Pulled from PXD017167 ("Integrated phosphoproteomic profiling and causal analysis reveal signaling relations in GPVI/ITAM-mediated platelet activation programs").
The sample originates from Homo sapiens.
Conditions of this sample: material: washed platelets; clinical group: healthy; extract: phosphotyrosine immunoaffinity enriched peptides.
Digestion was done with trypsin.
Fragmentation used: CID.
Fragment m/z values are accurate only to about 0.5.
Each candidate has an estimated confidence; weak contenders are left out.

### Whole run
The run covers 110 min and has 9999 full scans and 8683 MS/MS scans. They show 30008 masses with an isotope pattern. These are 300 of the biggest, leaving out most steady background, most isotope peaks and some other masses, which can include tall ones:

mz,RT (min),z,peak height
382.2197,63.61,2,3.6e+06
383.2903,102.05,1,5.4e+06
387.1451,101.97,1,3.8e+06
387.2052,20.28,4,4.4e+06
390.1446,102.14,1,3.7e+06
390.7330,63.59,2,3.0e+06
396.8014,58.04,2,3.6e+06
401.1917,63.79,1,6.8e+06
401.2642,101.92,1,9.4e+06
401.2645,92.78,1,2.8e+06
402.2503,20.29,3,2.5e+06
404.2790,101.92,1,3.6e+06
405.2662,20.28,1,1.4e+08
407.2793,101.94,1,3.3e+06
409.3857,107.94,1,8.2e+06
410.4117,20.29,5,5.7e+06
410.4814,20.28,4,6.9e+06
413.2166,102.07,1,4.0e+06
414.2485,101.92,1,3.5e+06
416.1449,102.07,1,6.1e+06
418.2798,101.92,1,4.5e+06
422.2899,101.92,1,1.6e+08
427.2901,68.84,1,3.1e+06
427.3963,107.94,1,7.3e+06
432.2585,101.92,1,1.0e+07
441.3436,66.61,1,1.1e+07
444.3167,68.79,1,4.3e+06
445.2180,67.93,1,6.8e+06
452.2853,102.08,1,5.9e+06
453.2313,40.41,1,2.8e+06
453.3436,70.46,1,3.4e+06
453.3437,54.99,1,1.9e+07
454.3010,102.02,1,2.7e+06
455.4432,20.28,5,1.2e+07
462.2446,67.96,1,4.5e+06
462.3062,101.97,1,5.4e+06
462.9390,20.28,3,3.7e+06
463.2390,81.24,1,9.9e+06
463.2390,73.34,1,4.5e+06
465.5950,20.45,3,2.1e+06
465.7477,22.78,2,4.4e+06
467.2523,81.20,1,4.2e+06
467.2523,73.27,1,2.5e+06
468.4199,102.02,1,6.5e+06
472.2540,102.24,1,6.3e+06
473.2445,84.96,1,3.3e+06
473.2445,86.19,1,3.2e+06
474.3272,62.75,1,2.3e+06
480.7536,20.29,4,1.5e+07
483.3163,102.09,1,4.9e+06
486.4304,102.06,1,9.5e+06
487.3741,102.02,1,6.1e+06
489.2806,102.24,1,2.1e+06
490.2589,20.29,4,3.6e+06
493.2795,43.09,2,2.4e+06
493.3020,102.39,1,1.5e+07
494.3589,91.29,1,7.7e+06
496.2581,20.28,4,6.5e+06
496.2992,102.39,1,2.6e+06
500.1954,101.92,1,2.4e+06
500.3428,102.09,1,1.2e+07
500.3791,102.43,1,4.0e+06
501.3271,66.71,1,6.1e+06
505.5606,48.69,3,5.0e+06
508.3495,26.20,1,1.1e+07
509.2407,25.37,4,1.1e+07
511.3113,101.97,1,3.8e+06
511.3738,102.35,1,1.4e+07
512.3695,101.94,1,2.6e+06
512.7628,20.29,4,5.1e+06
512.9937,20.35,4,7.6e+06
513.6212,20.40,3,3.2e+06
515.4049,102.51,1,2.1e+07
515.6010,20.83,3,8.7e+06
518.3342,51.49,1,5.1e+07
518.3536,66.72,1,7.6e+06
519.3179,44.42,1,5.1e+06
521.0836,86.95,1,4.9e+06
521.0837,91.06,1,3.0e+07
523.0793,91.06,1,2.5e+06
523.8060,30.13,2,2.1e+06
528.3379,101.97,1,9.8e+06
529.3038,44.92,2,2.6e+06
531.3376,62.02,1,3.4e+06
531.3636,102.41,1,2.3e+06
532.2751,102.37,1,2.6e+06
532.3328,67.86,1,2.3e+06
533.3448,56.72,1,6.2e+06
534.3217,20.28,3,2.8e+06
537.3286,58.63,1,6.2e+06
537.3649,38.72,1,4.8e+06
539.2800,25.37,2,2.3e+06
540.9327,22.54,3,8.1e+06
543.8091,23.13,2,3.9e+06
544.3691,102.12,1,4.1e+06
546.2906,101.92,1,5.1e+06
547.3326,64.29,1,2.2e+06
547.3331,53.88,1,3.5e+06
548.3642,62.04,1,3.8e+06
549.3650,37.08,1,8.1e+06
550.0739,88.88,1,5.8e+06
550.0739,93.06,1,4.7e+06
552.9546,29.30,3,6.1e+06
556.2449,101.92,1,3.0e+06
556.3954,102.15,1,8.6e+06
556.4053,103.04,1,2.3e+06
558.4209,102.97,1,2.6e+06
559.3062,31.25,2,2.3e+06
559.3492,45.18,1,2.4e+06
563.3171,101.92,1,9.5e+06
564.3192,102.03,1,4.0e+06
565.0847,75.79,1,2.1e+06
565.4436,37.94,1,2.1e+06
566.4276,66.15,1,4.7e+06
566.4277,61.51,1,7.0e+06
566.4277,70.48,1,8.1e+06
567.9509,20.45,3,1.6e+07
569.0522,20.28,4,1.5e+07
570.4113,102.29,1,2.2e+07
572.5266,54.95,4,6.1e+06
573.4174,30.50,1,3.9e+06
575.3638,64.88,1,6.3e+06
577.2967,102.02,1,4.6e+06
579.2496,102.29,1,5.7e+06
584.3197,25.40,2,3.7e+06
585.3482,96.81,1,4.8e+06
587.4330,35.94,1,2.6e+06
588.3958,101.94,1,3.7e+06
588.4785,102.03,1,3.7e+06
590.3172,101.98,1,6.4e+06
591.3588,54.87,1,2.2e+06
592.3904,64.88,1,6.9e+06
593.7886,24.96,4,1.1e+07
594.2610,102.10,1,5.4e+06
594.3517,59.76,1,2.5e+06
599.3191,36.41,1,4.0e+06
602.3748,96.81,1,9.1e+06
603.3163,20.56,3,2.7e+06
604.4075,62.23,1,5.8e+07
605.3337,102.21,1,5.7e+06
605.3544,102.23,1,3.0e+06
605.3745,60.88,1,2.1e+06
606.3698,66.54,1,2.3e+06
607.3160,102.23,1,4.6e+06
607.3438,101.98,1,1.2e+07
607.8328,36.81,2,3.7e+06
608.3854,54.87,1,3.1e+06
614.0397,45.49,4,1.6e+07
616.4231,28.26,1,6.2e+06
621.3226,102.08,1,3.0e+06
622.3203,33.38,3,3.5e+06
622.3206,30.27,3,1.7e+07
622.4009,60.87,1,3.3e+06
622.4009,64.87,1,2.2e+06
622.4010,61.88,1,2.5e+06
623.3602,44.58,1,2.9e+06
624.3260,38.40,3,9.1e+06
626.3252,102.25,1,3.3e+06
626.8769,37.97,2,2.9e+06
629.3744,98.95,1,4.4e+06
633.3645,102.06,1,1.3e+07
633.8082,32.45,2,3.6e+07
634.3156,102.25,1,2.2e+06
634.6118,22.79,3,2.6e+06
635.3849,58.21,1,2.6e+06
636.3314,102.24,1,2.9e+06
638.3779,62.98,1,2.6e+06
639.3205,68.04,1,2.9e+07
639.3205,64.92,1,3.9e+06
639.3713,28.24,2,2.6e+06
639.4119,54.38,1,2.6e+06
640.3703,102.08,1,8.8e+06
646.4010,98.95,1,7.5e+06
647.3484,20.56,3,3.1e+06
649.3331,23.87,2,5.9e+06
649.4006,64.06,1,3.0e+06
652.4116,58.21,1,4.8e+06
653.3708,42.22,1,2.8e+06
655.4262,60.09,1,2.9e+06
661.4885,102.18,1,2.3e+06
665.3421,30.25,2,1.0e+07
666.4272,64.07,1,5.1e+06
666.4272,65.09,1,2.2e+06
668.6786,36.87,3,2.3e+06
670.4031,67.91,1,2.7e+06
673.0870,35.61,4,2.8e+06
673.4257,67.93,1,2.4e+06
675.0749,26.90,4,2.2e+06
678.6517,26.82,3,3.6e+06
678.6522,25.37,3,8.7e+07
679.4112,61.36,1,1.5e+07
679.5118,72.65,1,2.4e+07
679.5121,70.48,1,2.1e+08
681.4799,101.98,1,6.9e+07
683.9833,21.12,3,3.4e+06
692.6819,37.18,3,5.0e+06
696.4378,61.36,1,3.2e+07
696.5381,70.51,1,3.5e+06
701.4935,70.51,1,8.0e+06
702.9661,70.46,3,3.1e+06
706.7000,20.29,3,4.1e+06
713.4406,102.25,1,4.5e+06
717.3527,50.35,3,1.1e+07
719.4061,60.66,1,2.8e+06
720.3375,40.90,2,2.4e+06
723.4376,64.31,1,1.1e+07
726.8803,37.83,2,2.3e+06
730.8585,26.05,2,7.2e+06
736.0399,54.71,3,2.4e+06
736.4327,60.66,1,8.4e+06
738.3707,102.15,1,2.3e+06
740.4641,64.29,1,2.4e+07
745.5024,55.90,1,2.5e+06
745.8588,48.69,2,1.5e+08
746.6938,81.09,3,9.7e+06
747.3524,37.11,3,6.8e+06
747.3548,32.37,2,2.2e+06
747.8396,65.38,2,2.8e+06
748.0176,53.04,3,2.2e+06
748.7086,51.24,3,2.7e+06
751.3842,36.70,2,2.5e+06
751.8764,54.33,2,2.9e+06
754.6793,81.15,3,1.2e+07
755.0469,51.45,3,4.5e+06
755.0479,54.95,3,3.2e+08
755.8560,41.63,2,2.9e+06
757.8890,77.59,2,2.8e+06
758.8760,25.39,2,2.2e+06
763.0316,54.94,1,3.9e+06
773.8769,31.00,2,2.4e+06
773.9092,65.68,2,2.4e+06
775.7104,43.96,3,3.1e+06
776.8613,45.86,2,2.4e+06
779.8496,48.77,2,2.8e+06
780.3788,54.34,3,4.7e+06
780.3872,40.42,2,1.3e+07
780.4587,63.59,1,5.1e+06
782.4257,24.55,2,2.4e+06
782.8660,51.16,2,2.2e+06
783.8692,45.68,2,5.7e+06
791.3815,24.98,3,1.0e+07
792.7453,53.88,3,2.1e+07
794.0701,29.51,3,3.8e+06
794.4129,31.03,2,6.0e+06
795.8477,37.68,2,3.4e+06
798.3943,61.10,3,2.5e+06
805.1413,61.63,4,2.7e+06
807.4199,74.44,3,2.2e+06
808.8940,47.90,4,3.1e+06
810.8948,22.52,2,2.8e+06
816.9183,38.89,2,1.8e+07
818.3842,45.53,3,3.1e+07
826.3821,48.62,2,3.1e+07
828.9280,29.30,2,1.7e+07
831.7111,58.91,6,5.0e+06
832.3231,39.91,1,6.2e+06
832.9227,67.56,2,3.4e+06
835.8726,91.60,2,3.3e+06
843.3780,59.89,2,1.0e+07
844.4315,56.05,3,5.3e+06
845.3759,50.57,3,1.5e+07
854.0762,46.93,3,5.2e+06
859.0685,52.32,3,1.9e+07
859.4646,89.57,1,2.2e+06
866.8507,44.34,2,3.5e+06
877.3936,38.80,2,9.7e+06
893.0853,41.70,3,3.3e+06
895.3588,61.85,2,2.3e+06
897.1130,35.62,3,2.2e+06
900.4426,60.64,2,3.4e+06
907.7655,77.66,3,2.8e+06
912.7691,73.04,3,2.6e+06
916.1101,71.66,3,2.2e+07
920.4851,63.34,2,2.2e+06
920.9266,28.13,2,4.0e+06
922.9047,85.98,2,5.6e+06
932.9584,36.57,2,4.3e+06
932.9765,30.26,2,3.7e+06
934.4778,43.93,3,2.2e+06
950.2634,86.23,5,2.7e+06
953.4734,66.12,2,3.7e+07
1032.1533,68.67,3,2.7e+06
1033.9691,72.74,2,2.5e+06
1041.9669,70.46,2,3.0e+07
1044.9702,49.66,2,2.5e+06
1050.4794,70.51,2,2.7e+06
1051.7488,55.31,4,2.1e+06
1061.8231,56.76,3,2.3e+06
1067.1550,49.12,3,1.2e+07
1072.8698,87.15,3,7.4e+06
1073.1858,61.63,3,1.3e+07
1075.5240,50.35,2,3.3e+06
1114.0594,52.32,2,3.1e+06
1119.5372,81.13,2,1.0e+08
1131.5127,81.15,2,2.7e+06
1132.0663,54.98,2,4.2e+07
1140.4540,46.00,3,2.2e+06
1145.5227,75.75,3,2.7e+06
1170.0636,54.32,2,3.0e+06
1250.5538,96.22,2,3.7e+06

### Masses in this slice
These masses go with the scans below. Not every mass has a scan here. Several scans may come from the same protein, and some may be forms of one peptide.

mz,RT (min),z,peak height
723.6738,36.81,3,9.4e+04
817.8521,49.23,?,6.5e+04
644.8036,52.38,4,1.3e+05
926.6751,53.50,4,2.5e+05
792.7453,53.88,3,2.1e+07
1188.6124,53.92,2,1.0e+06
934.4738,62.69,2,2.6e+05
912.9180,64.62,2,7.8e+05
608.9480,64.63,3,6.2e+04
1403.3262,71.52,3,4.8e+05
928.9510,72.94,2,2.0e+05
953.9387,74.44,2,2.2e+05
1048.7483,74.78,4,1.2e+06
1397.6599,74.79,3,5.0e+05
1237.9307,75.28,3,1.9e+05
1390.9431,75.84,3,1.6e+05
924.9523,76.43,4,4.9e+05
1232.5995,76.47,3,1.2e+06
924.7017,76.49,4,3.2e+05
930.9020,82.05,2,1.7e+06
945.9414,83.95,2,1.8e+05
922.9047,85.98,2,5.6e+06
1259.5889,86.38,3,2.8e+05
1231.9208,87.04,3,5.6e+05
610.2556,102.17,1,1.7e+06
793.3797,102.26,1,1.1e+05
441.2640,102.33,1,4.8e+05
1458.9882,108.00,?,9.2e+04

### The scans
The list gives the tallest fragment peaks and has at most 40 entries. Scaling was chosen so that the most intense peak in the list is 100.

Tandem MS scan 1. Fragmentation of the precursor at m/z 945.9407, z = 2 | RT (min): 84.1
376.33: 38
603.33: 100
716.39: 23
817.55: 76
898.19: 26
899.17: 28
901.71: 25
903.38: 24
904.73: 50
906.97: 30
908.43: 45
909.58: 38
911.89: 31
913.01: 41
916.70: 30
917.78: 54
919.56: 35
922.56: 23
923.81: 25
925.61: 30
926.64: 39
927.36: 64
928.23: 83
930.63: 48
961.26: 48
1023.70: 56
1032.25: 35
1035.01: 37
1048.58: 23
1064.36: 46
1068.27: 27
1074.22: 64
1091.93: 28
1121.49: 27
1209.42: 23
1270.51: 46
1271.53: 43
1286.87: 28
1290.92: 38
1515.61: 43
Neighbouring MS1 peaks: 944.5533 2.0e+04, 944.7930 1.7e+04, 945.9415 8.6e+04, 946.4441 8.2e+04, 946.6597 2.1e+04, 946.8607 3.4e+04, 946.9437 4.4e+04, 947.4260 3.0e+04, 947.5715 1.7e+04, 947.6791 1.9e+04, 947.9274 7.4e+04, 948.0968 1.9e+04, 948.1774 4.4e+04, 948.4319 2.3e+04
Match: [Acetyl]-MQDEDGY[Phospho]ITLNIK[TMT6plex]
Estimated confidence: 0.90
Source protein: C-type lectin domain family 1 member B (CLEC1B, Q9P126)
Fragment ions:
376.33 → y1
603.33 → y3
716.39 → y4
817.55 → y5
930.63 → y6
961.26 → b7
1074.22 → b8
1515.61 → b12
1270.51 → b10-18
1271.53 → b10-18 isotope

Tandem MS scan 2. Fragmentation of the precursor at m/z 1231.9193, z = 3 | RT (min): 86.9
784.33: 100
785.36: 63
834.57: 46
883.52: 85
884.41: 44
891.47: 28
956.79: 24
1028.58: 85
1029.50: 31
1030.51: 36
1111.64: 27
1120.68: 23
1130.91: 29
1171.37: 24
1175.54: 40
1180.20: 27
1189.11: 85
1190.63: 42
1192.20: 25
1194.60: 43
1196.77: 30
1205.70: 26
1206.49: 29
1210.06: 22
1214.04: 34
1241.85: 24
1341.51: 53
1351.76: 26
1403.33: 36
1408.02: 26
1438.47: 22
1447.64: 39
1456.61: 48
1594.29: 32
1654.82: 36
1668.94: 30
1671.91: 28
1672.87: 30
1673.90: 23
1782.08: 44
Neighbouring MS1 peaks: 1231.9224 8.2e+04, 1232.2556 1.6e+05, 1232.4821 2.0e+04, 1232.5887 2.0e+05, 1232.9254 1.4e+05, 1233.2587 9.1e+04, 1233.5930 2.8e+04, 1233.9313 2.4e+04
Match: [TMT6plex]-EVPENETPVDTNLIELDTNDDDIVFEDFAR
Estimated confidence: 0.60
Alternatives: other 0.40
Source protein: Beta-arrestin-1 (ARRB1, P49407), if the peptide is right
Fragment ions:
784.33 → y6
883.52 → y7
1111.64 → y9
1341.51 → y11
1671.91 → y14
1028.58 → b7
1206.49 → b9-18
785.36 → y6 isotope
884.41 → y7 isotope
1029.50 → b7 isotope
1672.87 → y14 isotope

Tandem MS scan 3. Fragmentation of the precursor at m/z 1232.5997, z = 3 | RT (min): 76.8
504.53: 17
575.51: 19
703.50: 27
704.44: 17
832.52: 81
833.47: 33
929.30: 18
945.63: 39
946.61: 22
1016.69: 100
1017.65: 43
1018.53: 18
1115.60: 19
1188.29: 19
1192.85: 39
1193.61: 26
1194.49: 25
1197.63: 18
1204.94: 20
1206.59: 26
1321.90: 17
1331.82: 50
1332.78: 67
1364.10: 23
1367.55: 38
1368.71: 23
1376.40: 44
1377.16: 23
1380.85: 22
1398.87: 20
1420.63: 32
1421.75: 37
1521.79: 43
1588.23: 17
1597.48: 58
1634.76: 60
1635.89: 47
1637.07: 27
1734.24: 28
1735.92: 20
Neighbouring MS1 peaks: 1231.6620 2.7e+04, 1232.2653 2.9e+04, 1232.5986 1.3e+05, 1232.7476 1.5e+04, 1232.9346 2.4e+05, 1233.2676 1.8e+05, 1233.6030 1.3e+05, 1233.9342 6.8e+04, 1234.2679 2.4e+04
Match: [TMT6plex]-GSNSGMDSNIDLTIVEDEEEESVALEQAQK[TMT6plex]
Estimated confidence: 0.90
Source protein: Caveolae-associated protein 2 (CAVIN2, O95810)
Fragment ions:
504.53 → y2
575.51 → y3
703.50 → y4
832.52 → y5
945.63 → y6
1016.69 → y7
1115.60 → y8
1331.82 → y10
1420.63 → b12
1521.79 → b13
1634.76 → b14
1376.40 → b24^2
833.47 → y5 isotope
946.61 → y6 isotope
1017.65 → y7 isotope
1635.89 → b14 isotope

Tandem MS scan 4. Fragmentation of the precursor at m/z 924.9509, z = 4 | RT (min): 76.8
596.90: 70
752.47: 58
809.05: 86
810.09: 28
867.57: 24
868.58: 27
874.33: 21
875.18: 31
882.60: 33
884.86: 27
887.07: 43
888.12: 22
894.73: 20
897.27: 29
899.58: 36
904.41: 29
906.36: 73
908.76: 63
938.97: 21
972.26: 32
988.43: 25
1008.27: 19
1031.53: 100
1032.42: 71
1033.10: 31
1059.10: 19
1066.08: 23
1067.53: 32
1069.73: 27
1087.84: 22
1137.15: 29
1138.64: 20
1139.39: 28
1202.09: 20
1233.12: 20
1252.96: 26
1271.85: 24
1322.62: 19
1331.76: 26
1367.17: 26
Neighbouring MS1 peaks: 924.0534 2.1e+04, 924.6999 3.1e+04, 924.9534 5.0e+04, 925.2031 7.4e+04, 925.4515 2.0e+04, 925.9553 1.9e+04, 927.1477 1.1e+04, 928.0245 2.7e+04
Match: [TMT6plex]-GSNSGMDSNIDLTIVEDEEEESVALEQAQK[TMT6plex] as its M+1 isotope
Estimated confidence: 0.55
Alternatives: other 0.45
Source protein: Caveolae-associated protein 2 (CAVIN2, O95810), if the peptide is right
Fragment ions:
1331.76 → y10
1031.53 → y16^2
1138.64 → y18^2
1252.96 → y20^2
867.57 → b15^2
1367.17 → b24-18^2

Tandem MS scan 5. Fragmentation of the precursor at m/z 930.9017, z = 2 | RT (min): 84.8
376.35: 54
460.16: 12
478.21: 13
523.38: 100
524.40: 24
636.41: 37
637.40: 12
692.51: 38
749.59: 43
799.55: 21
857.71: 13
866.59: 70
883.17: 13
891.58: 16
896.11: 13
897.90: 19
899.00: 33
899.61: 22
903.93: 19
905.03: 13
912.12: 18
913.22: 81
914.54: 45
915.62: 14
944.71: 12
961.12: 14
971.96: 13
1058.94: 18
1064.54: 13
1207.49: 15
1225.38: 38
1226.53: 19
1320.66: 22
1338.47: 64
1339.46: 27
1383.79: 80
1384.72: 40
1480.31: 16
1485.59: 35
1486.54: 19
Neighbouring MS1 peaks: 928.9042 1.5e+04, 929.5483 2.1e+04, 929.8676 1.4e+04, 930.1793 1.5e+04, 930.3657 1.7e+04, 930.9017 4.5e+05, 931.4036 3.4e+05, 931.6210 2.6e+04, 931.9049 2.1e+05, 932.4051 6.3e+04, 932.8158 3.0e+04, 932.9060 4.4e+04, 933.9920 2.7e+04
Match: [Acetyl]-SSM[Oxidation]NPEY[Phospho]DYLFK[TMT6plex]
Estimated confidence: 0.99
Source protein: Ras-related protein Rab-1A (RAB1A, P62820)
Fragment ions:
376.35 → y1
523.38 → y2
636.41 → y3
799.55 → y4
914.54 → y5
1383.79 → y8
692.51 → y8^2
749.59 → y9^2
866.59 → y11^2
478.21 → b4
1225.38 → b9
1338.47 → b10
1485.59 → b11
460.16 → b4-18
1207.49 → b9-18
524.40 → y2 isotope
637.40 → y3 isotope
915.62 → y5 isotope
1226.53 → b9 isotope
1339.46 → b10 isotope
1384.72 → y8 isotope
1486.54 → b11 isotope

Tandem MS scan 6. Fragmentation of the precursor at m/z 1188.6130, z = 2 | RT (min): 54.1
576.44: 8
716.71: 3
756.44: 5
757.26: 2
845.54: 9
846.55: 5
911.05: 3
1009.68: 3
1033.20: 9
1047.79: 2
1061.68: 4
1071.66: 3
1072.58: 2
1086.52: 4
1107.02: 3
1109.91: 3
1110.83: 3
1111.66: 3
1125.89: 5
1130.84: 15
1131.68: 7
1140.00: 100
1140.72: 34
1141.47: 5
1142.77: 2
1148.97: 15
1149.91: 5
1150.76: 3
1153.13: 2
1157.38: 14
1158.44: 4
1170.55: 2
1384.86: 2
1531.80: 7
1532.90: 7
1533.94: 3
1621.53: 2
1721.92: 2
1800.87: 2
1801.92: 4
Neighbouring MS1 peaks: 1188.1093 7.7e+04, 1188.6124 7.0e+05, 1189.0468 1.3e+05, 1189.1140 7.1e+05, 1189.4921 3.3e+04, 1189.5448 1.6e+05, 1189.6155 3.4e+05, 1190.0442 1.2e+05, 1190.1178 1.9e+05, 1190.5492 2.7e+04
Match: [TMT6plex]-EK[TMT6plex]EPEEELY[Phospho]DLSK[TMT6plex]
Estimated confidence: 0.99
Source protein: Fermitin family homolog 3 (FERMT3, Q86UX7)
Fragment ions:
576.44 → y3
1531.80 → y10
1009.68 → y12^2
716.71 → b2
845.54 → b3
1071.66 → b5
1800.87 → b10
846.55 → b3 isotope
1072.58 → b5 isotope
1532.90 → y10 isotope

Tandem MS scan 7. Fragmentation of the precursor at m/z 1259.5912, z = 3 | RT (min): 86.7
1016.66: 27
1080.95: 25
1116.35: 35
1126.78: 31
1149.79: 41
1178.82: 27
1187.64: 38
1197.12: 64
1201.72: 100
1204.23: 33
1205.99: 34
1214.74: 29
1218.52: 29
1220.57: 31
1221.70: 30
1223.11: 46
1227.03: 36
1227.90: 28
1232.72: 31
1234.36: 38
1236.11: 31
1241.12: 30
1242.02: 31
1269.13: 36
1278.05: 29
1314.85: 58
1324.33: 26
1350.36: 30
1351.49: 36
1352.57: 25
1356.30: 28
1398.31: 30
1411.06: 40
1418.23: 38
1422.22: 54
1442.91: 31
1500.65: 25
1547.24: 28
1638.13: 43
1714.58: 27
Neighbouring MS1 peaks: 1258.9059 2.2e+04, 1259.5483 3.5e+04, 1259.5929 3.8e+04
Match: [TMT6plex]-GSNS[Phospho]GMDSNIDLTIVEDEEEESVALEQAQK[TMT6plex] as its M+1 isotope
Estimated confidence: 0.20
Alternatives: [TMT6plex]-GS[Phospho]NSGMDSNIDLTIVEDEEEESVALEQAQK[TMT6plex] as its M+1 isotope 0.15; [TMT6plex]-GSNSGMDS[Phospho]NIDLTIVEDEEEESVALEQAQK[TMT6plex] as its M+1 isotope 0.15; [TMT6plex]-GSNSGMDSNIDLTIVEDEEEES[Phospho]VALEQAQK[TMT6plex] as its M+1 isotope 0.05; other 0.45
Same sequence; the site is what is uncertain.
Source protein: Caveolae-associated protein 2 (CAVIN2, O95810), if the peptide is right
Fragment ions for the leading candidate:
1016.66 → y7
1500.65 → b12
1714.58 → b14
1223.11 → b20^2
1227.03 → prec-98^3

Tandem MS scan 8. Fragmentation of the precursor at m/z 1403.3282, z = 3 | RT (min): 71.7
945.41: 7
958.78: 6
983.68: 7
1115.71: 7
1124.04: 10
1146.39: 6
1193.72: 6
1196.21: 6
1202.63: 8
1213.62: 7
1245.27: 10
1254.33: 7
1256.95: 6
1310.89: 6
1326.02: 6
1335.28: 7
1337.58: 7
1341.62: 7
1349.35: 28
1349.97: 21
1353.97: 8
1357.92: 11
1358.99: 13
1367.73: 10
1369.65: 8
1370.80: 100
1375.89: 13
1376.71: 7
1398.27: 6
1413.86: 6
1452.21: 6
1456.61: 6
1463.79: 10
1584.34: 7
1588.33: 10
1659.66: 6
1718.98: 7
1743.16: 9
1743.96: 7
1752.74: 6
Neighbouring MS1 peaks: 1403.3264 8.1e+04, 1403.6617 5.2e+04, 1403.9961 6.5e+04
Match: [TMT6plex]-ATSRGSNSGM[Oxidation]DSNIDLT[Phospho]IVEDEEEESVALEQAQK[TMT6plex] as its M+1 isotope
Estimated confidence: 0.10
Alternatives: [TMT6plex]-ATSRGSNSGM[Oxidation]DS[Phospho]NIDLTIVEDEEEESVALEQAQK[TMT6plex] as its M+1 isotope 0.10; [TMT6plex]-ATSRGSNS[Phospho]GM[Oxidation]DSNIDLTIVEDEEEESVALEQAQK[TMT6plex] as its M+1 isotope 0.10; [TMT6plex]-ATSRGS[Phospho]NSGM[Oxidation]DSNIDLTIVEDEEEESVALEQAQK[TMT6plex] as its M+1 isotope 0.10; other 0.60
Same sequence; the site is what is uncertain.
Source protein: Caveolae-associated protein 2 (CAVIN2, O95810), if the peptide is right
Fragment ions for the leading candidate:
945.41 → y6
1115.71 → y8
1202.63 → y9
1718.98 → y13
1349.35 → y21^2
1245.27 → b21^2
1752.74 → b30^2
1196.21 → b21-98^2
1370.80 → prec-98^3

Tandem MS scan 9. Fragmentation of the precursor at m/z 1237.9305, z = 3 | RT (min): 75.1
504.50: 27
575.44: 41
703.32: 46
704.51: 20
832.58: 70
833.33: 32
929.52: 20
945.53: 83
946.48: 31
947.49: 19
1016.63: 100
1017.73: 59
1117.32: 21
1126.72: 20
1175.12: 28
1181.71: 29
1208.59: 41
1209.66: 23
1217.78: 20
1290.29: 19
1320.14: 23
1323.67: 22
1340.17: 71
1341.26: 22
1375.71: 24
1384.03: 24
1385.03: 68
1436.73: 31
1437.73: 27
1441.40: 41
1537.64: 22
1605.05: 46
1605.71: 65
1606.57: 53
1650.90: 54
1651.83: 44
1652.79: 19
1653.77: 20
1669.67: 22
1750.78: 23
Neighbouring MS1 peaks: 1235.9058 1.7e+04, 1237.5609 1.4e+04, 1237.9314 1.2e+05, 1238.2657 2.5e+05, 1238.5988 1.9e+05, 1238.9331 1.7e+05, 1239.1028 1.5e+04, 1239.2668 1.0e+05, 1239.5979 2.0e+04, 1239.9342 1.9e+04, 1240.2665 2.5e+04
Compared with scan 3, the neutral mass is about 15.99 Da heavier. The peaks in common include that scan's y2, y3, y4, y5, y6 and y7. Shifted by that mass, divided by the ion's charge: scan 3's b12 to 1436.73, b13 to 1537.64, b14 to 1650.90, b24^2 to 1384.03.
Match: [TMT6plex]-GSNSGM[Oxidation]DSNIDLTIVEDEEEESVALEQAQK[TMT6plex]
Estimated confidence: 0.90
Source protein: Caveolae-associated protein 2 (CAVIN2, O95810)
Fragment ions:
504.50 → y2
575.44 → y3
703.32 → y4
832.58 → y5
945.53 → y6
1016.63 → y7
1669.67 → y28^2
1208.59 → b10
1323.67 → b11
1436.73 → b12
1537.64 → b13
1650.90 → b14
1126.72 → b19^2
1384.03 → b24^2
1605.05 → b28^2
1290.29 → b22-18^2
704.51 → y4 isotope
946.48 → y6 isotope
1017.73 → y7 isotope
1209.66 → b10 isotope
1437.73 → b12 isotope
1651.83 → b14 isotope

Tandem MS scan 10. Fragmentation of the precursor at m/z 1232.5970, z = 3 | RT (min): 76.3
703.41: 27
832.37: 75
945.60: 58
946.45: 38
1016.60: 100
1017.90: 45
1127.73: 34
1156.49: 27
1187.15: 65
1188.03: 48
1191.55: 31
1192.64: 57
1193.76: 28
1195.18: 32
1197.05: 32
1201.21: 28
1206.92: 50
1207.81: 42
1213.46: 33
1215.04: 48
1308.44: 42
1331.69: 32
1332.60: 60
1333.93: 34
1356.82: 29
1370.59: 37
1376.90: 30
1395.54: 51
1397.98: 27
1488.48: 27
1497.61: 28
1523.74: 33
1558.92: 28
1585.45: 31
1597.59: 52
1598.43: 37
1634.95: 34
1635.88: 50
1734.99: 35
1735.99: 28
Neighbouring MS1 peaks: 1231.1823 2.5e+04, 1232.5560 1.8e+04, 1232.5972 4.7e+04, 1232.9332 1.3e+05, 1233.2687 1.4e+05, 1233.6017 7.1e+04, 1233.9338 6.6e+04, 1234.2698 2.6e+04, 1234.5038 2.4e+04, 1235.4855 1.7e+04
Same precursor as scan 3. Shared peaks include that scan's b14, y4, y5, y6, y7 and y10.
Match: [TMT6plex]-GSNSGMDSNIDLTIVEDEEEESVALEQAQK[TMT6plex]
Estimated confidence: 0.90
Source protein: Caveolae-associated protein 2 (CAVIN2, O95810)
Fragment ions:
703.41 → y4
832.37 → y5
945.60 → y6
1016.60 → y7
1331.69 → y10
1195.18 → y19^2
1192.64 → b10
1634.95 → b14
1497.61 → b26^2
1488.48 → b26-18^2
946.45 → y6 isotope
1193.76 → b10 isotope

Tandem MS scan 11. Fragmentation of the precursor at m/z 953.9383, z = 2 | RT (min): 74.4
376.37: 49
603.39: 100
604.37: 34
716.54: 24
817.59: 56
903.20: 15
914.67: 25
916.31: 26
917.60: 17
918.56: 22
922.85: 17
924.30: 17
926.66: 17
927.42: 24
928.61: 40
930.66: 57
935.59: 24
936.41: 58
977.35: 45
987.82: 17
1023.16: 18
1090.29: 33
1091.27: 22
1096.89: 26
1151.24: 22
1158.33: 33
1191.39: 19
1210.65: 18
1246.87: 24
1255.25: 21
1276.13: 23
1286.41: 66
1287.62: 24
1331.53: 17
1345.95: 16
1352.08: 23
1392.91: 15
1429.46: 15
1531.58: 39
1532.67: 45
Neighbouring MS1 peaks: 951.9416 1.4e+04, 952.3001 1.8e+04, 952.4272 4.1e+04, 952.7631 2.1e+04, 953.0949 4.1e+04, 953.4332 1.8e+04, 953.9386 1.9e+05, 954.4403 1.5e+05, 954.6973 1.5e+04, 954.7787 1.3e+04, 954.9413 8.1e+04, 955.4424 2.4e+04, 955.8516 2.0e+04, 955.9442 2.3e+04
Relative to scan 1, this peptide measures about 16.00 Da heavier. Shared peaks include scan 1's y1, y3, y4, y5 and y6. Shifted by that mass: that scan's b7 to 977.35, b8 to 1090.29, b12 to 1531.58.
Match: [Acetyl]-M[Oxidation]QDEDGY[Phospho]ITLNIK[TMT6plex]
Estimated confidence: 0.99
Source protein: C-type lectin domain family 1 member B (CLEC1B, Q9P126)
Fragment ions:
376.37 → y1
603.39 → y3
716.54 → y4
817.59 → y5
930.66 → y6
977.35 → b7
1090.29 → b8
1191.39 → b9
1531.58 → b12
604.37 → y3 isotope
1091.27 → b8 isotope
1532.67 → b12 isotope

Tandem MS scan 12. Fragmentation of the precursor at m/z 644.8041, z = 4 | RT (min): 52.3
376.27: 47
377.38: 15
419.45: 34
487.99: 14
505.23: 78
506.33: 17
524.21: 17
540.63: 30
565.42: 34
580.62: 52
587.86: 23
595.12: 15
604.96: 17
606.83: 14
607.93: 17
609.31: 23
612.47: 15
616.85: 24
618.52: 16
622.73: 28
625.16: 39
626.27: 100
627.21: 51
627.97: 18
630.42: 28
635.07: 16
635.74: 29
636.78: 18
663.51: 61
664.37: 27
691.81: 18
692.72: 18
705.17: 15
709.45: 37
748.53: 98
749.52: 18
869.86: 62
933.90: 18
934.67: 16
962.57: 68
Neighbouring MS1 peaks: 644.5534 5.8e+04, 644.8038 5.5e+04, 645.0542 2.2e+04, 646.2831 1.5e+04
Match: [TMT6plex]-RSDSASS[Phospho]EPVGIY[Phospho]QGFEK[TMT6plex] as its M+1 isotope
Estimated confidence: 0.45
Alternatives: [TMT6plex]-RSDSAS[Phospho]SEPVGIY[Phospho]QGFEK[TMT6plex] as its M+1 isotope 0.30; [TMT6plex]-RSDS[Phospho]ASSEPVGIY[Phospho]QGFEK[TMT6plex] as its M+1 isotope 0.15; [TMT6plex]-RS[Phospho]DSASSEPVGIY[Phospho]QGFEK[TMT6plex] as its M+1 isotope 0.05
Same sequence; the site is what is uncertain.
Source protein: Protein kinase C delta type (PRKCD, Q05655)
Fragment ions for the leading candidate:
376.27 → y1
505.23 → y2
709.45 → y4
419.45 → y5^2
663.51 → b10^2
691.81 → b11^2
748.53 → b12^2
869.86 → b13^2
933.90 → b14^2
962.57 → b15^2
604.96 → b9-18^2
377.38 → y1 isotope
506.33 → y2 isotope

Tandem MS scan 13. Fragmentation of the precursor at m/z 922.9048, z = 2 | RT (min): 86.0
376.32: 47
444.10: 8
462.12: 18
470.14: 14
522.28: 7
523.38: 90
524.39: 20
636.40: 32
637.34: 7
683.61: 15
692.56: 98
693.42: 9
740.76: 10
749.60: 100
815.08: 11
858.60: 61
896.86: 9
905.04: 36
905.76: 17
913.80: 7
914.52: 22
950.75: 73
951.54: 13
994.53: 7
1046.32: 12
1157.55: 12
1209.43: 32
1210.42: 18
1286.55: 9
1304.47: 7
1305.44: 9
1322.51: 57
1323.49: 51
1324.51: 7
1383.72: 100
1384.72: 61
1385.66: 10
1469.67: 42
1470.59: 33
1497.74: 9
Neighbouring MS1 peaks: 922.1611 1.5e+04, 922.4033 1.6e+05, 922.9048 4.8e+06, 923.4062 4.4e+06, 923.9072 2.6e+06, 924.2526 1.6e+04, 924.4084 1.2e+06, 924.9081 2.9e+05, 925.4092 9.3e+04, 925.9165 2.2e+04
Against scan 5, this peptide measures about 15.99 Da lighter. Recurring here: that scan's y1, y2, y3, y5, y8, y8^2 and y9^2. Moved by the same mass, divided by the ion's charge: that scan's b4 to 462.12, b9 to 1209.43, b10 to 1322.51, b11 to 1469.67, y11^2 to 858.60.
Match: [Acetyl]-SSMNPEY[Phospho]DYLFK[TMT6plex]
Estimated confidence: 0.98
Source protein: Ras-related protein Rab-1A (RAB1A, P62820)
Fragment ions:
376.32 → y1
523.38 → y2
636.40 → y3
914.52 → y5
1157.55 → y6
1286.55 → y7
1383.72 → y8
692.56 → y8^2
1497.74 → y9
749.60 → y9^2
815.08 → y10^2
858.60 → y11^2
462.12 → b4
1046.32 → b8
1209.43 → b9
1322.51 → b10
1469.67 → b11
683.61 → y8-18^2
444.10 → b4-18
1304.47 → b10-18
1305.44 → b10-17
913.80 → prec-18^2
524.39 → y2 isotope
637.34 → y3 isotope
1210.42 → b9 isotope
1323.49 → b10 isotope
1384.72 → y8 isotope
1470.59 → b11 isotope

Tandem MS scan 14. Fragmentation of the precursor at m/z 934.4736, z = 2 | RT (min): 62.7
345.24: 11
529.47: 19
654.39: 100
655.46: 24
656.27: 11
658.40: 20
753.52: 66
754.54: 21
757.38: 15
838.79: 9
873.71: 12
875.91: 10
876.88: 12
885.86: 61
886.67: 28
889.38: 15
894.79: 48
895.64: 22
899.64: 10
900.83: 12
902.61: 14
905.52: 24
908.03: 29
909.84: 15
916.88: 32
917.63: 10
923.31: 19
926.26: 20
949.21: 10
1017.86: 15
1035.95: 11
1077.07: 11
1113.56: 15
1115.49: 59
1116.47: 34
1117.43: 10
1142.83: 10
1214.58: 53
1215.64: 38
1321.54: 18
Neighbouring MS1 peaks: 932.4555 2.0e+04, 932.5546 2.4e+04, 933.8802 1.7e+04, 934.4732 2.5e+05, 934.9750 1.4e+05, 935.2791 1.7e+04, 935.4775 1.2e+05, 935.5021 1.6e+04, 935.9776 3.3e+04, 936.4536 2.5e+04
Match: [TMT6plex]-DALEVY[Phospho]DVPPTALR
Estimated confidence: 0.90
Source protein: Embryonal Fyn-associated substrate (EFS, O43281)
Fragment ions:
654.39 → y6
753.52 → y7
345.24 → b1
529.47 → b3
658.40 → b4
757.38 → b5
1115.49 → b7
1214.58 → b8
655.46 → y6 isotope
754.54 → y7 isotope
1116.47 → b7 isotope
1215.64 → b8 isotope

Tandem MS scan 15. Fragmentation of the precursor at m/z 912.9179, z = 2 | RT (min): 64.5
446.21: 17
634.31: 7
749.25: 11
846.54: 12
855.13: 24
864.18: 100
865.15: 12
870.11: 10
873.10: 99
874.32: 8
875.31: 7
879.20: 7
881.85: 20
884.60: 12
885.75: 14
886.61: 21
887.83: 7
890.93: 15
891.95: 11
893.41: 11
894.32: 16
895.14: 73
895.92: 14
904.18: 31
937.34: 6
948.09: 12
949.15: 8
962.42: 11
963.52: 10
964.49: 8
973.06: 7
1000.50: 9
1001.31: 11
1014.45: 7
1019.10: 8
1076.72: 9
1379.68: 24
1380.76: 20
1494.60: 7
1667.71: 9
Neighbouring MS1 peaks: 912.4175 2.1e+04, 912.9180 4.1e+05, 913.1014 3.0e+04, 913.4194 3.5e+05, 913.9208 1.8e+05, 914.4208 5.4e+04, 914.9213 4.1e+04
Match: [TMT6plex]-TDSTTEVIY[Phospho]EAMR
Estimated confidence: 0.99
Source protein: DCC-interacting protein 13-beta (APPL2, Q8NEU8)
Fragment ions:
749.25 → y5
1379.68 → y11
1494.60 → y12
446.21 → b2
634.31 → b4
864.18 → b6
1076.72 → b8
846.54 → b6-18
904.18 → prec-18^2
865.15 → b6 isotope
1380.76 → y11 isotope

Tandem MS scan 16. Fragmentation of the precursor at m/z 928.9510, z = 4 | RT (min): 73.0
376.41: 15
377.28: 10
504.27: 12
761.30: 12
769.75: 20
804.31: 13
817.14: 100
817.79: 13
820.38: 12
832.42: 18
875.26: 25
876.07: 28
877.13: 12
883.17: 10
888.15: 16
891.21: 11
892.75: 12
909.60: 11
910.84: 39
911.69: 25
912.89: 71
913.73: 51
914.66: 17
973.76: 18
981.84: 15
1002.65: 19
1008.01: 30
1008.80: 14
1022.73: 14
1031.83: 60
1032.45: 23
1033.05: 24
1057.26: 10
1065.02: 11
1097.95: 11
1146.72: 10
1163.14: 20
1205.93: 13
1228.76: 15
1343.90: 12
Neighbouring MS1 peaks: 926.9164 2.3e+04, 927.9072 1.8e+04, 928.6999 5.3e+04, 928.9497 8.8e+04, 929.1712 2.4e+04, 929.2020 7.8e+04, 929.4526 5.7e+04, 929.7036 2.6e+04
Match: [TMT6plex]-GSNSGM[Oxidation]DSNIDLTIVEDEEEESVALEQAQK[TMT6plex] as its M+1 isotope
Estimated confidence: 0.55
Alternatives: other 0.45
Source protein: Caveolae-associated protein 2 (CAVIN2, O95810), if the peptide is right
Fragment ions:
376.41 → y1
504.27 → y2
832.42 → y5
1031.83 → y16^2
1022.73 → y16-18^2

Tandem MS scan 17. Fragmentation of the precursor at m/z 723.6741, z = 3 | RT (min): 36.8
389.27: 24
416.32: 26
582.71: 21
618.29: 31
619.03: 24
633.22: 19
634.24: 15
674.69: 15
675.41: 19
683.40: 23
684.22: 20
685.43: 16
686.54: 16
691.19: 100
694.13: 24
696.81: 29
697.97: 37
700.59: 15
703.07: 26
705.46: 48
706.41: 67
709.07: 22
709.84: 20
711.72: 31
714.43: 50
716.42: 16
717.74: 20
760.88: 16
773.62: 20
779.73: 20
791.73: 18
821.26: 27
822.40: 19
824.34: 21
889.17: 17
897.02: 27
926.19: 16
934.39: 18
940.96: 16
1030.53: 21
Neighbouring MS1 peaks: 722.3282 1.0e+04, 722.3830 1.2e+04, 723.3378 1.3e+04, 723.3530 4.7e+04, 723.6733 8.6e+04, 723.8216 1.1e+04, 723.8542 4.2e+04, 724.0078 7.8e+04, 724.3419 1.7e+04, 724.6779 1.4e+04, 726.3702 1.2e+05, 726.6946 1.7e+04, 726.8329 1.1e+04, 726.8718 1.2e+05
Match: [TMT6plex]-VRYEGSY[Phospho]ALTSEEAER
Estimated confidence: 0.40
Alternatives: other 0.60
Source protein: Caveolae-associated protein 2 (CAVIN2, O95810), if the peptide is right
Fragment ions:
633.22 → y5
821.26 → y7
934.39 → y8
696.81 → y12^2
389.27 → b4^2
582.71 → b7^2
618.29 → b8^2
674.69 → b9^2
716.42 → b10-18^2
717.74 → prec-18^3

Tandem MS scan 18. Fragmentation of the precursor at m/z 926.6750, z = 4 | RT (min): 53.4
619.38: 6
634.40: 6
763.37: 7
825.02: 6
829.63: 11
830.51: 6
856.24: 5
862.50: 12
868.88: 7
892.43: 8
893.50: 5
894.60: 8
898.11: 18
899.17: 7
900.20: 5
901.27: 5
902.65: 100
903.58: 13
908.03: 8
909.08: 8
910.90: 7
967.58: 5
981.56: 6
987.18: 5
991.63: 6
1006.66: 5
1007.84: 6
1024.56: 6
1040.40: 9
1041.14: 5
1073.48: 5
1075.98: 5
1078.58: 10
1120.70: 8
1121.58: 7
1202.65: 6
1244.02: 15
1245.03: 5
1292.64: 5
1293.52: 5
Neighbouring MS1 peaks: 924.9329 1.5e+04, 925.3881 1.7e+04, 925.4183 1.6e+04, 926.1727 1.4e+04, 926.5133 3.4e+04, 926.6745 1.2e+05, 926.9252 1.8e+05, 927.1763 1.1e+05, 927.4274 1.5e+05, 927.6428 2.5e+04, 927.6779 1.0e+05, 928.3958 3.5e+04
Match: [TMT6plex]-GGQGDPAVPTQQPADPSTPEQQNS[Phospho]PSGSEQFVR as its M+1 isotope
Estimated confidence: 0.40
Alternatives: [TMT6plex]-GGQGDPAVPTQQPADPST[Phospho]PEQQNSPSGSEQFVR as its M+1 isotope 0.05; other 0.55
Same sequence; the site is what is uncertain.
Source protein: Zinc finger protein 185 (ZNF185, O15231), if the peptide is right
Fragment ions for the leading candidate:
1006.66 → y9
967.58 → b18^2
892.43 → y8-17
894.60 → b8-17

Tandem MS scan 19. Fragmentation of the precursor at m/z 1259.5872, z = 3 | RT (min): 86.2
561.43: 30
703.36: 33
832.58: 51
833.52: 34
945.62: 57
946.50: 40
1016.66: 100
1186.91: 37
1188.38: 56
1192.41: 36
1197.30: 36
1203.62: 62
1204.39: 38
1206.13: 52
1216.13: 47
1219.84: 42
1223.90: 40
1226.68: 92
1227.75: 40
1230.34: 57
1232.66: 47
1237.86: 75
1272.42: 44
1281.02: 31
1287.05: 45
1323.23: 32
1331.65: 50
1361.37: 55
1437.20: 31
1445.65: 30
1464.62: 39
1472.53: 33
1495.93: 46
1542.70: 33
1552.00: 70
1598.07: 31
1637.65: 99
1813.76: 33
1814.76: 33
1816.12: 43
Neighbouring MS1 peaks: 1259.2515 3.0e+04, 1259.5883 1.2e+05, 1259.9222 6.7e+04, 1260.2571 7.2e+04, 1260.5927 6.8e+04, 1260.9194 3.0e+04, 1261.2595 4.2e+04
Match: [TMT6plex]-GSNS[Phospho]GMDSNIDLTIVEDEEEESVALEQAQK[TMT6plex] as its M+1 isotope
Estimated confidence: 0.15
Alternatives: [TMT6plex]-GS[Phospho]NSGMDSNIDLTIVEDEEEESVALEQAQK[TMT6plex] as its M+1 isotope 0.15; [TMT6plex]-GSNSGMDS[Phospho]NIDLTIVEDEEEESVALEQAQK[TMT6plex] as its M+1 isotope 0.10; [TMT6plex]-GSNSGMDSNIDLT[Phospho]IVEDEEEESVALEQAQK[TMT6plex] as its M+1 isotope 0.10; other 0.50
Same sequence; the site is what is uncertain.
Source protein: Caveolae-associated protein 2 (CAVIN2, O95810), if the peptide is right
Fragment ions for the leading candidate:
703.36 → y4
832.58 → y5
945.62 → y6
1016.66 → y7
1272.42 → b10
1813.76 → b15
1472.53 → b25^2
1226.68 → prec-98^3
833.52 → y5 isotope
946.50 → y6 isotope
1814.76 → b15 isotope

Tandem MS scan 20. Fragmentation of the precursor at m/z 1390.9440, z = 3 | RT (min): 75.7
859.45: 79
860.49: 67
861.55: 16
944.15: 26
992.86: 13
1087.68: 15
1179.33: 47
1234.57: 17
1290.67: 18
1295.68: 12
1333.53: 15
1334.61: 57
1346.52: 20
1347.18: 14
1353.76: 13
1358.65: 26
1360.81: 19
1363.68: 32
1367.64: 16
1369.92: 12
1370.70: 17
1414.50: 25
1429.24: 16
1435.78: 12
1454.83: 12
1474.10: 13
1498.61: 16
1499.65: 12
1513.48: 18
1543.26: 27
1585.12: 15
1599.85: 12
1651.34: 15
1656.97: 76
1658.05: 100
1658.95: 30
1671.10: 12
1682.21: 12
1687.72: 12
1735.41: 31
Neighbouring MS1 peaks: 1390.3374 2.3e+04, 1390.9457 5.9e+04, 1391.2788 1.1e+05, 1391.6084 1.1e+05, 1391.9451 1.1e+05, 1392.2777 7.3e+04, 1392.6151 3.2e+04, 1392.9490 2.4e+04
Match: [Acetyl]-M[Oxidation]DHYDSQQTNDYMQPEEDWDRDLLLDPAWEK[TMT6plex]
Estimated confidence: 0.30
Alternatives: [Acetyl]-MDHYDSQQTNDYM[Oxidation]QPEEDWDRDLLLDPAWEK[TMT6plex] 0.25; other 0.45
Same sequence; the site is what is uncertain.
Source protein: Alpha-actinin-1 (ACTN1, P12814), if the peptide is right
Fragment ions for the leading candidate:
859.45 → y5
1087.68 → y7
1585.12 → y11
1687.72 → b13
1656.97 → b26^2

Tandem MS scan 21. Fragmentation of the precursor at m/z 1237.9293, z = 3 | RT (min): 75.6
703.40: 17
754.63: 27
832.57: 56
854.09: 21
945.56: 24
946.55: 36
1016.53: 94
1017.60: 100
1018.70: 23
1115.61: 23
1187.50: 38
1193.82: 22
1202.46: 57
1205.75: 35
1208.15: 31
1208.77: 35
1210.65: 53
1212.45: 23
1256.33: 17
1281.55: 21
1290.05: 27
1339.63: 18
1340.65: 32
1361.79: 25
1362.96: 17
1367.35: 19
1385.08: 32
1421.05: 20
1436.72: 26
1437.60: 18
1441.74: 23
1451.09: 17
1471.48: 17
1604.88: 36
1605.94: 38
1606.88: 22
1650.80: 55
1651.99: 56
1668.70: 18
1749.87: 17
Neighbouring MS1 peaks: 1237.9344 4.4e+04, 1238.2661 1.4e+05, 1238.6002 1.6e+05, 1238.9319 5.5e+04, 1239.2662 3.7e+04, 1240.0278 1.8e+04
Same precursor as scan 9. The peaks in common include that scan's b10, b12, b14, b28^2, y4, y5, y6 and y7.
Match: [TMT6plex]-GSNSGM[Oxidation]DSNIDLTIVEDEEEESVALEQAQK[TMT6plex]
Estimated confidence: 0.90
Source protein: Caveolae-associated protein 2 (CAVIN2, O95810)
Fragment ions:
703.40 → y4
832.57 → y5
945.56 → y6
1016.53 → y7
1115.61 → y8
1202.46 → y9
1208.77 → b10
1436.72 → b12
1650.80 → b14
1749.87 → b15
1604.88 → b28^2
1668.70 → b29^2
1290.05 → b22-18^2
1339.63 → b23-18^2
1437.60 → b12 isotope
1651.99 → b14 isotope

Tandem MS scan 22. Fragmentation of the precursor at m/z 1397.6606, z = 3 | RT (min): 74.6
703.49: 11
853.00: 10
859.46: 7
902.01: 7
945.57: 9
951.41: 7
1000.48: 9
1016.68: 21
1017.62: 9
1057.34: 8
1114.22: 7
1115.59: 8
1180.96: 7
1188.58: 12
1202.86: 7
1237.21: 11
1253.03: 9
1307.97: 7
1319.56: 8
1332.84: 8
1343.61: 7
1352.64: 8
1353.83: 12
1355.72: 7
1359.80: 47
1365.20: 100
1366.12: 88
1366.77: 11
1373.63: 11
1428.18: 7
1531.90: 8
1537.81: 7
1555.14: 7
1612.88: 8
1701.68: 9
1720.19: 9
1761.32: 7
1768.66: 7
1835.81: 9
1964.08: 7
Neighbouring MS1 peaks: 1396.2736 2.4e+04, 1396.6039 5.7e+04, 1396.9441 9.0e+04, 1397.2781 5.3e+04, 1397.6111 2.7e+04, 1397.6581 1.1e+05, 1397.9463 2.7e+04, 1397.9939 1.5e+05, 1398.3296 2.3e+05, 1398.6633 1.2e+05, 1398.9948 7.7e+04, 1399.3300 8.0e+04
Match: [TMT6plex]-AT[Phospho]SRGSNSGMDSNIDLTIVEDEEEESVALEQAQK[TMT6plex]
Estimated confidence: 0.15
Alternatives: [TMT6plex]-ATSRGSNS[Phospho]GMDSNIDLTIVEDEEEESVALEQAQK[TMT6plex] 0.15; [TMT6plex]-ATSRGS[Phospho]NSGMDSNIDLTIVEDEEEESVALEQAQK[TMT6plex] 0.15; [TMT6plex]-ATS[Phospho]RGSNSGMDSNIDLTIVEDEEEESVALEQAQK[TMT6plex] 0.15; other 0.40
Same sequence; the site is what is uncertain.
Source protein: Caveolae-associated protein 2 (CAVIN2, O95810), if the peptide is right
Fragment ions for the leading candidate:
703.49 → y4
945.57 → y6
1016.68 → y7
1202.86 → y9
1373.63 → b11
902.01 → b15^2
1237.21 → b21^2
1355.72 → b11-18
853.00 → b15-98^2
1253.03 → y20^2 or b22-98^2
1835.81 → b32-17^2 or b32-18^2
1365.20 → prec-98^3
1017.62 → y7 isotope

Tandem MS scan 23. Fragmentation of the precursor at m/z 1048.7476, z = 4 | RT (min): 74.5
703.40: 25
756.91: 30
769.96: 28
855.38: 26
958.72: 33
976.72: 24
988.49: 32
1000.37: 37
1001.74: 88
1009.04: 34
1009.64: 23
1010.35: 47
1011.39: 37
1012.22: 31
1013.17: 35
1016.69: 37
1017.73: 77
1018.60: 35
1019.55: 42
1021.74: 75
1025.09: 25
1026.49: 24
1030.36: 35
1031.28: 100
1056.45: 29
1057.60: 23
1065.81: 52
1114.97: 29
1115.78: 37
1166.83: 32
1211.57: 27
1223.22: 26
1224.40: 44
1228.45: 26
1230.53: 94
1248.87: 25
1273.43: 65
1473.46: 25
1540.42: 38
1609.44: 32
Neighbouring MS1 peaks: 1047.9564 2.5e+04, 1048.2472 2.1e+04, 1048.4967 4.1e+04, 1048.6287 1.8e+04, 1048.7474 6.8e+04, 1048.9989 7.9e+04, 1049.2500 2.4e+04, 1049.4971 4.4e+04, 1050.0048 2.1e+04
Match: [TMT6plex]-ATSRGSNSGMDS[Phospho]NIDLTIVEDEEEESVALEQAQK[TMT6plex] as its M+1 isotope
Estimated confidence: 0.20
Alternatives: [TMT6plex]-ATSRGSNS[Phospho]GMDSNIDLTIVEDEEEESVALEQAQK[TMT6plex] as its M+1 isotope 0.10; [TMT6plex]-ATSRGSNSGMDSNIDLT[Phospho]IVEDEEEESVALEQAQK[TMT6plex] as its M+1 isotope 0.10; [TMT6plex]-ATSRGS[Phospho]NSGMDSNIDLTIVEDEEEESVALEQAQK[TMT6plex] as its M+1 isotope 0.05; other 0.55
Same sequence; the site is what is uncertain.
Source protein: Caveolae-associated protein 2 (CAVIN2, O95810), if the peptide is right
Fragment ions for the leading candidate:
703.40 → y4
1016.69 → y7
1115.78 → y8
958.72 → b16^2
1009.04 → b17^2
1065.81 → b18^2
1114.97 → b19^2
1056.45 → b18-18^2
1228.45 → b21-18^2 or b21-17^2

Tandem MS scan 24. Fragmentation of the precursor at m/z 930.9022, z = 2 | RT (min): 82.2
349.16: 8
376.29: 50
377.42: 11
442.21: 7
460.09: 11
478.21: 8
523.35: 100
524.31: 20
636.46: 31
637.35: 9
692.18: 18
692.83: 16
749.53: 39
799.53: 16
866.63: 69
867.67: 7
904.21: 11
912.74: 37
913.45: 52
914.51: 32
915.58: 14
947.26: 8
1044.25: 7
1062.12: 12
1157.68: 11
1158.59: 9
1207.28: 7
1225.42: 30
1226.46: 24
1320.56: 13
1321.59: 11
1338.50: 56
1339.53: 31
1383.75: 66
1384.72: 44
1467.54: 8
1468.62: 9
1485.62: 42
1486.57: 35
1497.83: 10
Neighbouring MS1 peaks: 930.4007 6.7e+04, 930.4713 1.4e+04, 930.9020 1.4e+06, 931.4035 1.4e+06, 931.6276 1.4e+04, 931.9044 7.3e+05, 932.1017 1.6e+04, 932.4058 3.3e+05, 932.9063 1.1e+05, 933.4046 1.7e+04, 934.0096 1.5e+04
The same precursor as scan 5, but 3 min earlier. Recurring here: scan 5's b11, y1, y2, y3, y4, y8, y9^2 and y11^2.
Match: [Acetyl]-SSM[Oxidation]NPEY[Phospho]DYLFK[TMT6plex]
Estimated confidence: 0.99
Source protein: Ras-related protein Rab-1A (RAB1A, P62820)
Fragment ions:
376.29 → y1
523.35 → y2
636.46 → y3
799.53 → y4
1157.68 → y6
1383.75 → y8
1497.83 → y9
749.53 → y9^2
866.63 → y11^2
478.21 → b4
947.26 → b7
1225.42 → b9
1338.50 → b10
1485.62 → b11
460.09 → b4-18
1044.25 → b8-18
1207.28 → b9-18
1320.56 → b10-18
1467.54 → b11-18
1468.62 → b11-17
377.42 → y1 isotope
524.31 → y2 isotope
637.35 → y3 isotope
1158.59 → y6 isotope
1226.46 → b9 isotope
1321.59 → b10-18 isotope
1339.53 → b10 isotope
1384.72 → y8 isotope
1486.57 → b11 isotope

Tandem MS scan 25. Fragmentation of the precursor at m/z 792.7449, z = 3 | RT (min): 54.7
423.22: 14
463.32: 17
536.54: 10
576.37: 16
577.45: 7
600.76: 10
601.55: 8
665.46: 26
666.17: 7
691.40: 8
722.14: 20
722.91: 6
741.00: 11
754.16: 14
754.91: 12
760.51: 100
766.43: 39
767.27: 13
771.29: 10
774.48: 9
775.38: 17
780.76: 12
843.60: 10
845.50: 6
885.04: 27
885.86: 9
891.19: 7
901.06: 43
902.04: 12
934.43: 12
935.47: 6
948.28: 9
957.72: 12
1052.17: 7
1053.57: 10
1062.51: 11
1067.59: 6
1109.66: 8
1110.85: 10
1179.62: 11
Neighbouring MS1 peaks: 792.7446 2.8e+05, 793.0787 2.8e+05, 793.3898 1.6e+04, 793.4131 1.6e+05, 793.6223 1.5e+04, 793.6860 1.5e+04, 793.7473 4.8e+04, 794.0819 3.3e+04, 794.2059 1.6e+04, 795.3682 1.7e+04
Match: [TMT6plex]-EK[TMT6plex]EPEEELY[Phospho]DLSK[TMT6plex]
Estimated confidence: 0.99
Source protein: Fermitin family homolog 3 (FERMT3, Q86UX7)
Fragment ions:
463.32 → y2
576.37 → y3
691.40 → y4
934.43 → y5
766.43 → y10^2
845.50 → b3
423.22 → b3^2
536.54 → b5^2
600.76 → b6^2
665.46 → b7^2
722.14 → b8^2
843.60 → b9^2
901.06 → b10^2
957.72 → b11^2
1053.57 → b5-18
577.45 → y3 isotope
935.47 → y5 isotope

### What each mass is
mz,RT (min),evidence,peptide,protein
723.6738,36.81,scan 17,[TMT6plex]-VRYEGSY[Phospho]ALTSEEAER (only a guess),"CAVIN2, if the peptide is right"
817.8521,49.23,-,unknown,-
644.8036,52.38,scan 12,[TMT6plex]-RSDSASS[Phospho]EPVGIY[Phospho]QGFEK[TMT6plex] as its M+1 isotope (site uncertain),PRKCD
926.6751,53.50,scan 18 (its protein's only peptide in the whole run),[TMT6plex]-GGQGDPAVPTQQPADPSTPEQQNS[Phospho]PSGSEQFVR as its M+1 isotope (only a guess),"ZNF185, if the peptide is right (rests on one peptide)"
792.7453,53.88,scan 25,[TMT6plex]-EK[TMT6plex]EPEEELY[Phospho]DLSK[TMT6plex],FERMT3
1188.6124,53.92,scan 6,[TMT6plex]-EK[TMT6plex]EPEEELY[Phospho]DLSK[TMT6plex],FERMT3
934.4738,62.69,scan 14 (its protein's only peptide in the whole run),[TMT6plex]-DALEVY[Phospho]DVPPTALR,EFS (rests on one peptide)
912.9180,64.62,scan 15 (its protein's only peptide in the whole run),[TMT6plex]-TDSTTEVIY[Phospho]EAMR,APPL2 (rests on one peptide)
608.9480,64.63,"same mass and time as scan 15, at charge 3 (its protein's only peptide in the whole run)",[TMT6plex]-TDSTTEVIY[Phospho]EAMR,APPL2 (rests on one peptide)
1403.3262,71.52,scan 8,[TMT6plex]-ATSRGSNSGM[Oxidation]DSNIDLT[Phospho]IVEDEEEESVALEQAQK[TMT6plex] as its M+1 isotope (only a guess),"CAVIN2, if the peptide is right"
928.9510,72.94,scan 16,[TMT6plex]-GSNSGM[Oxidation]DSNIDLTIVEDEEEESVALEQAQK[TMT6plex] as its M+1 isotope (uncertain),"CAVIN2, if the peptide is right"
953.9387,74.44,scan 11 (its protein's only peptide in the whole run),[Acetyl]-M[Oxidation]QDEDGY[Phospho]ITLNIK[TMT6plex],CLEC1B (rests on one peptide)
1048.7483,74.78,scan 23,[TMT6plex]-ATSRGSNSGMDS[Phospho]NIDLTIVEDEEEESVALEQAQK[TMT6plex] as its M+1 isotope (only a guess),"CAVIN2, if the peptide is right"
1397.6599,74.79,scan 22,[TMT6plex]-AT[Phospho]SRGSNSGMDSNIDLTIVEDEEEESVALEQAQK[TMT6plex] (only a guess),"CAVIN2, if the peptide is right"
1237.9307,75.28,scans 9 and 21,[TMT6plex]-GSNSGM[Oxidation]DSNIDLTIVEDEEEESVALEQAQK[TMT6plex],CAVIN2
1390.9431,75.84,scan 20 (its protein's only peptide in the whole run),[Acetyl]-M[Oxidation]DHYDSQQTNDYMQPEEDWDRDLLLDPAWEK[TMT6plex] (only a guess),"ACTN1, if the peptide is right (rests on one peptide)"
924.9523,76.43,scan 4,[TMT6plex]-GSNSGMDSNIDLTIVEDEEEESVALEQAQK[TMT6plex] as its M+1 isotope (uncertain),"CAVIN2, if the peptide is right"
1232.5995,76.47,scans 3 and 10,[TMT6plex]-GSNSGMDSNIDLTIVEDEEEESVALEQAQK[TMT6plex],CAVIN2
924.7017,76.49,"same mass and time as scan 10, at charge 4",[TMT6plex]-GSNSGMDSNIDLTIVEDEEEESVALEQAQK[TMT6plex],CAVIN2
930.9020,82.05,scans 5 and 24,[Acetyl]-SSM[Oxidation]NPEY[Phospho]DYLFK[TMT6plex],RAB1A
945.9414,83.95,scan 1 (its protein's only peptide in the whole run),[Acetyl]-MQDEDGY[Phospho]ITLNIK[TMT6plex],CLEC1B (rests on one peptide)
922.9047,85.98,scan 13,[Acetyl]-SSMNPEY[Phospho]DYLFK[TMT6plex],RAB1A
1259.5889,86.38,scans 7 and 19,[TMT6plex]-GSNS[Phospho]GMDSNIDLTIVEDEEEESVALEQAQK[TMT6plex] as its M+1 isotope (only a guess),"CAVIN2, if the peptide is right"
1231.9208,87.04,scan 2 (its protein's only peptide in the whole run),[TMT6plex]-EVPENETPVDTNLIELDTNDDDIVFEDFAR (uncertain),"ARRB1, if the peptide is right (rests on one peptide)"
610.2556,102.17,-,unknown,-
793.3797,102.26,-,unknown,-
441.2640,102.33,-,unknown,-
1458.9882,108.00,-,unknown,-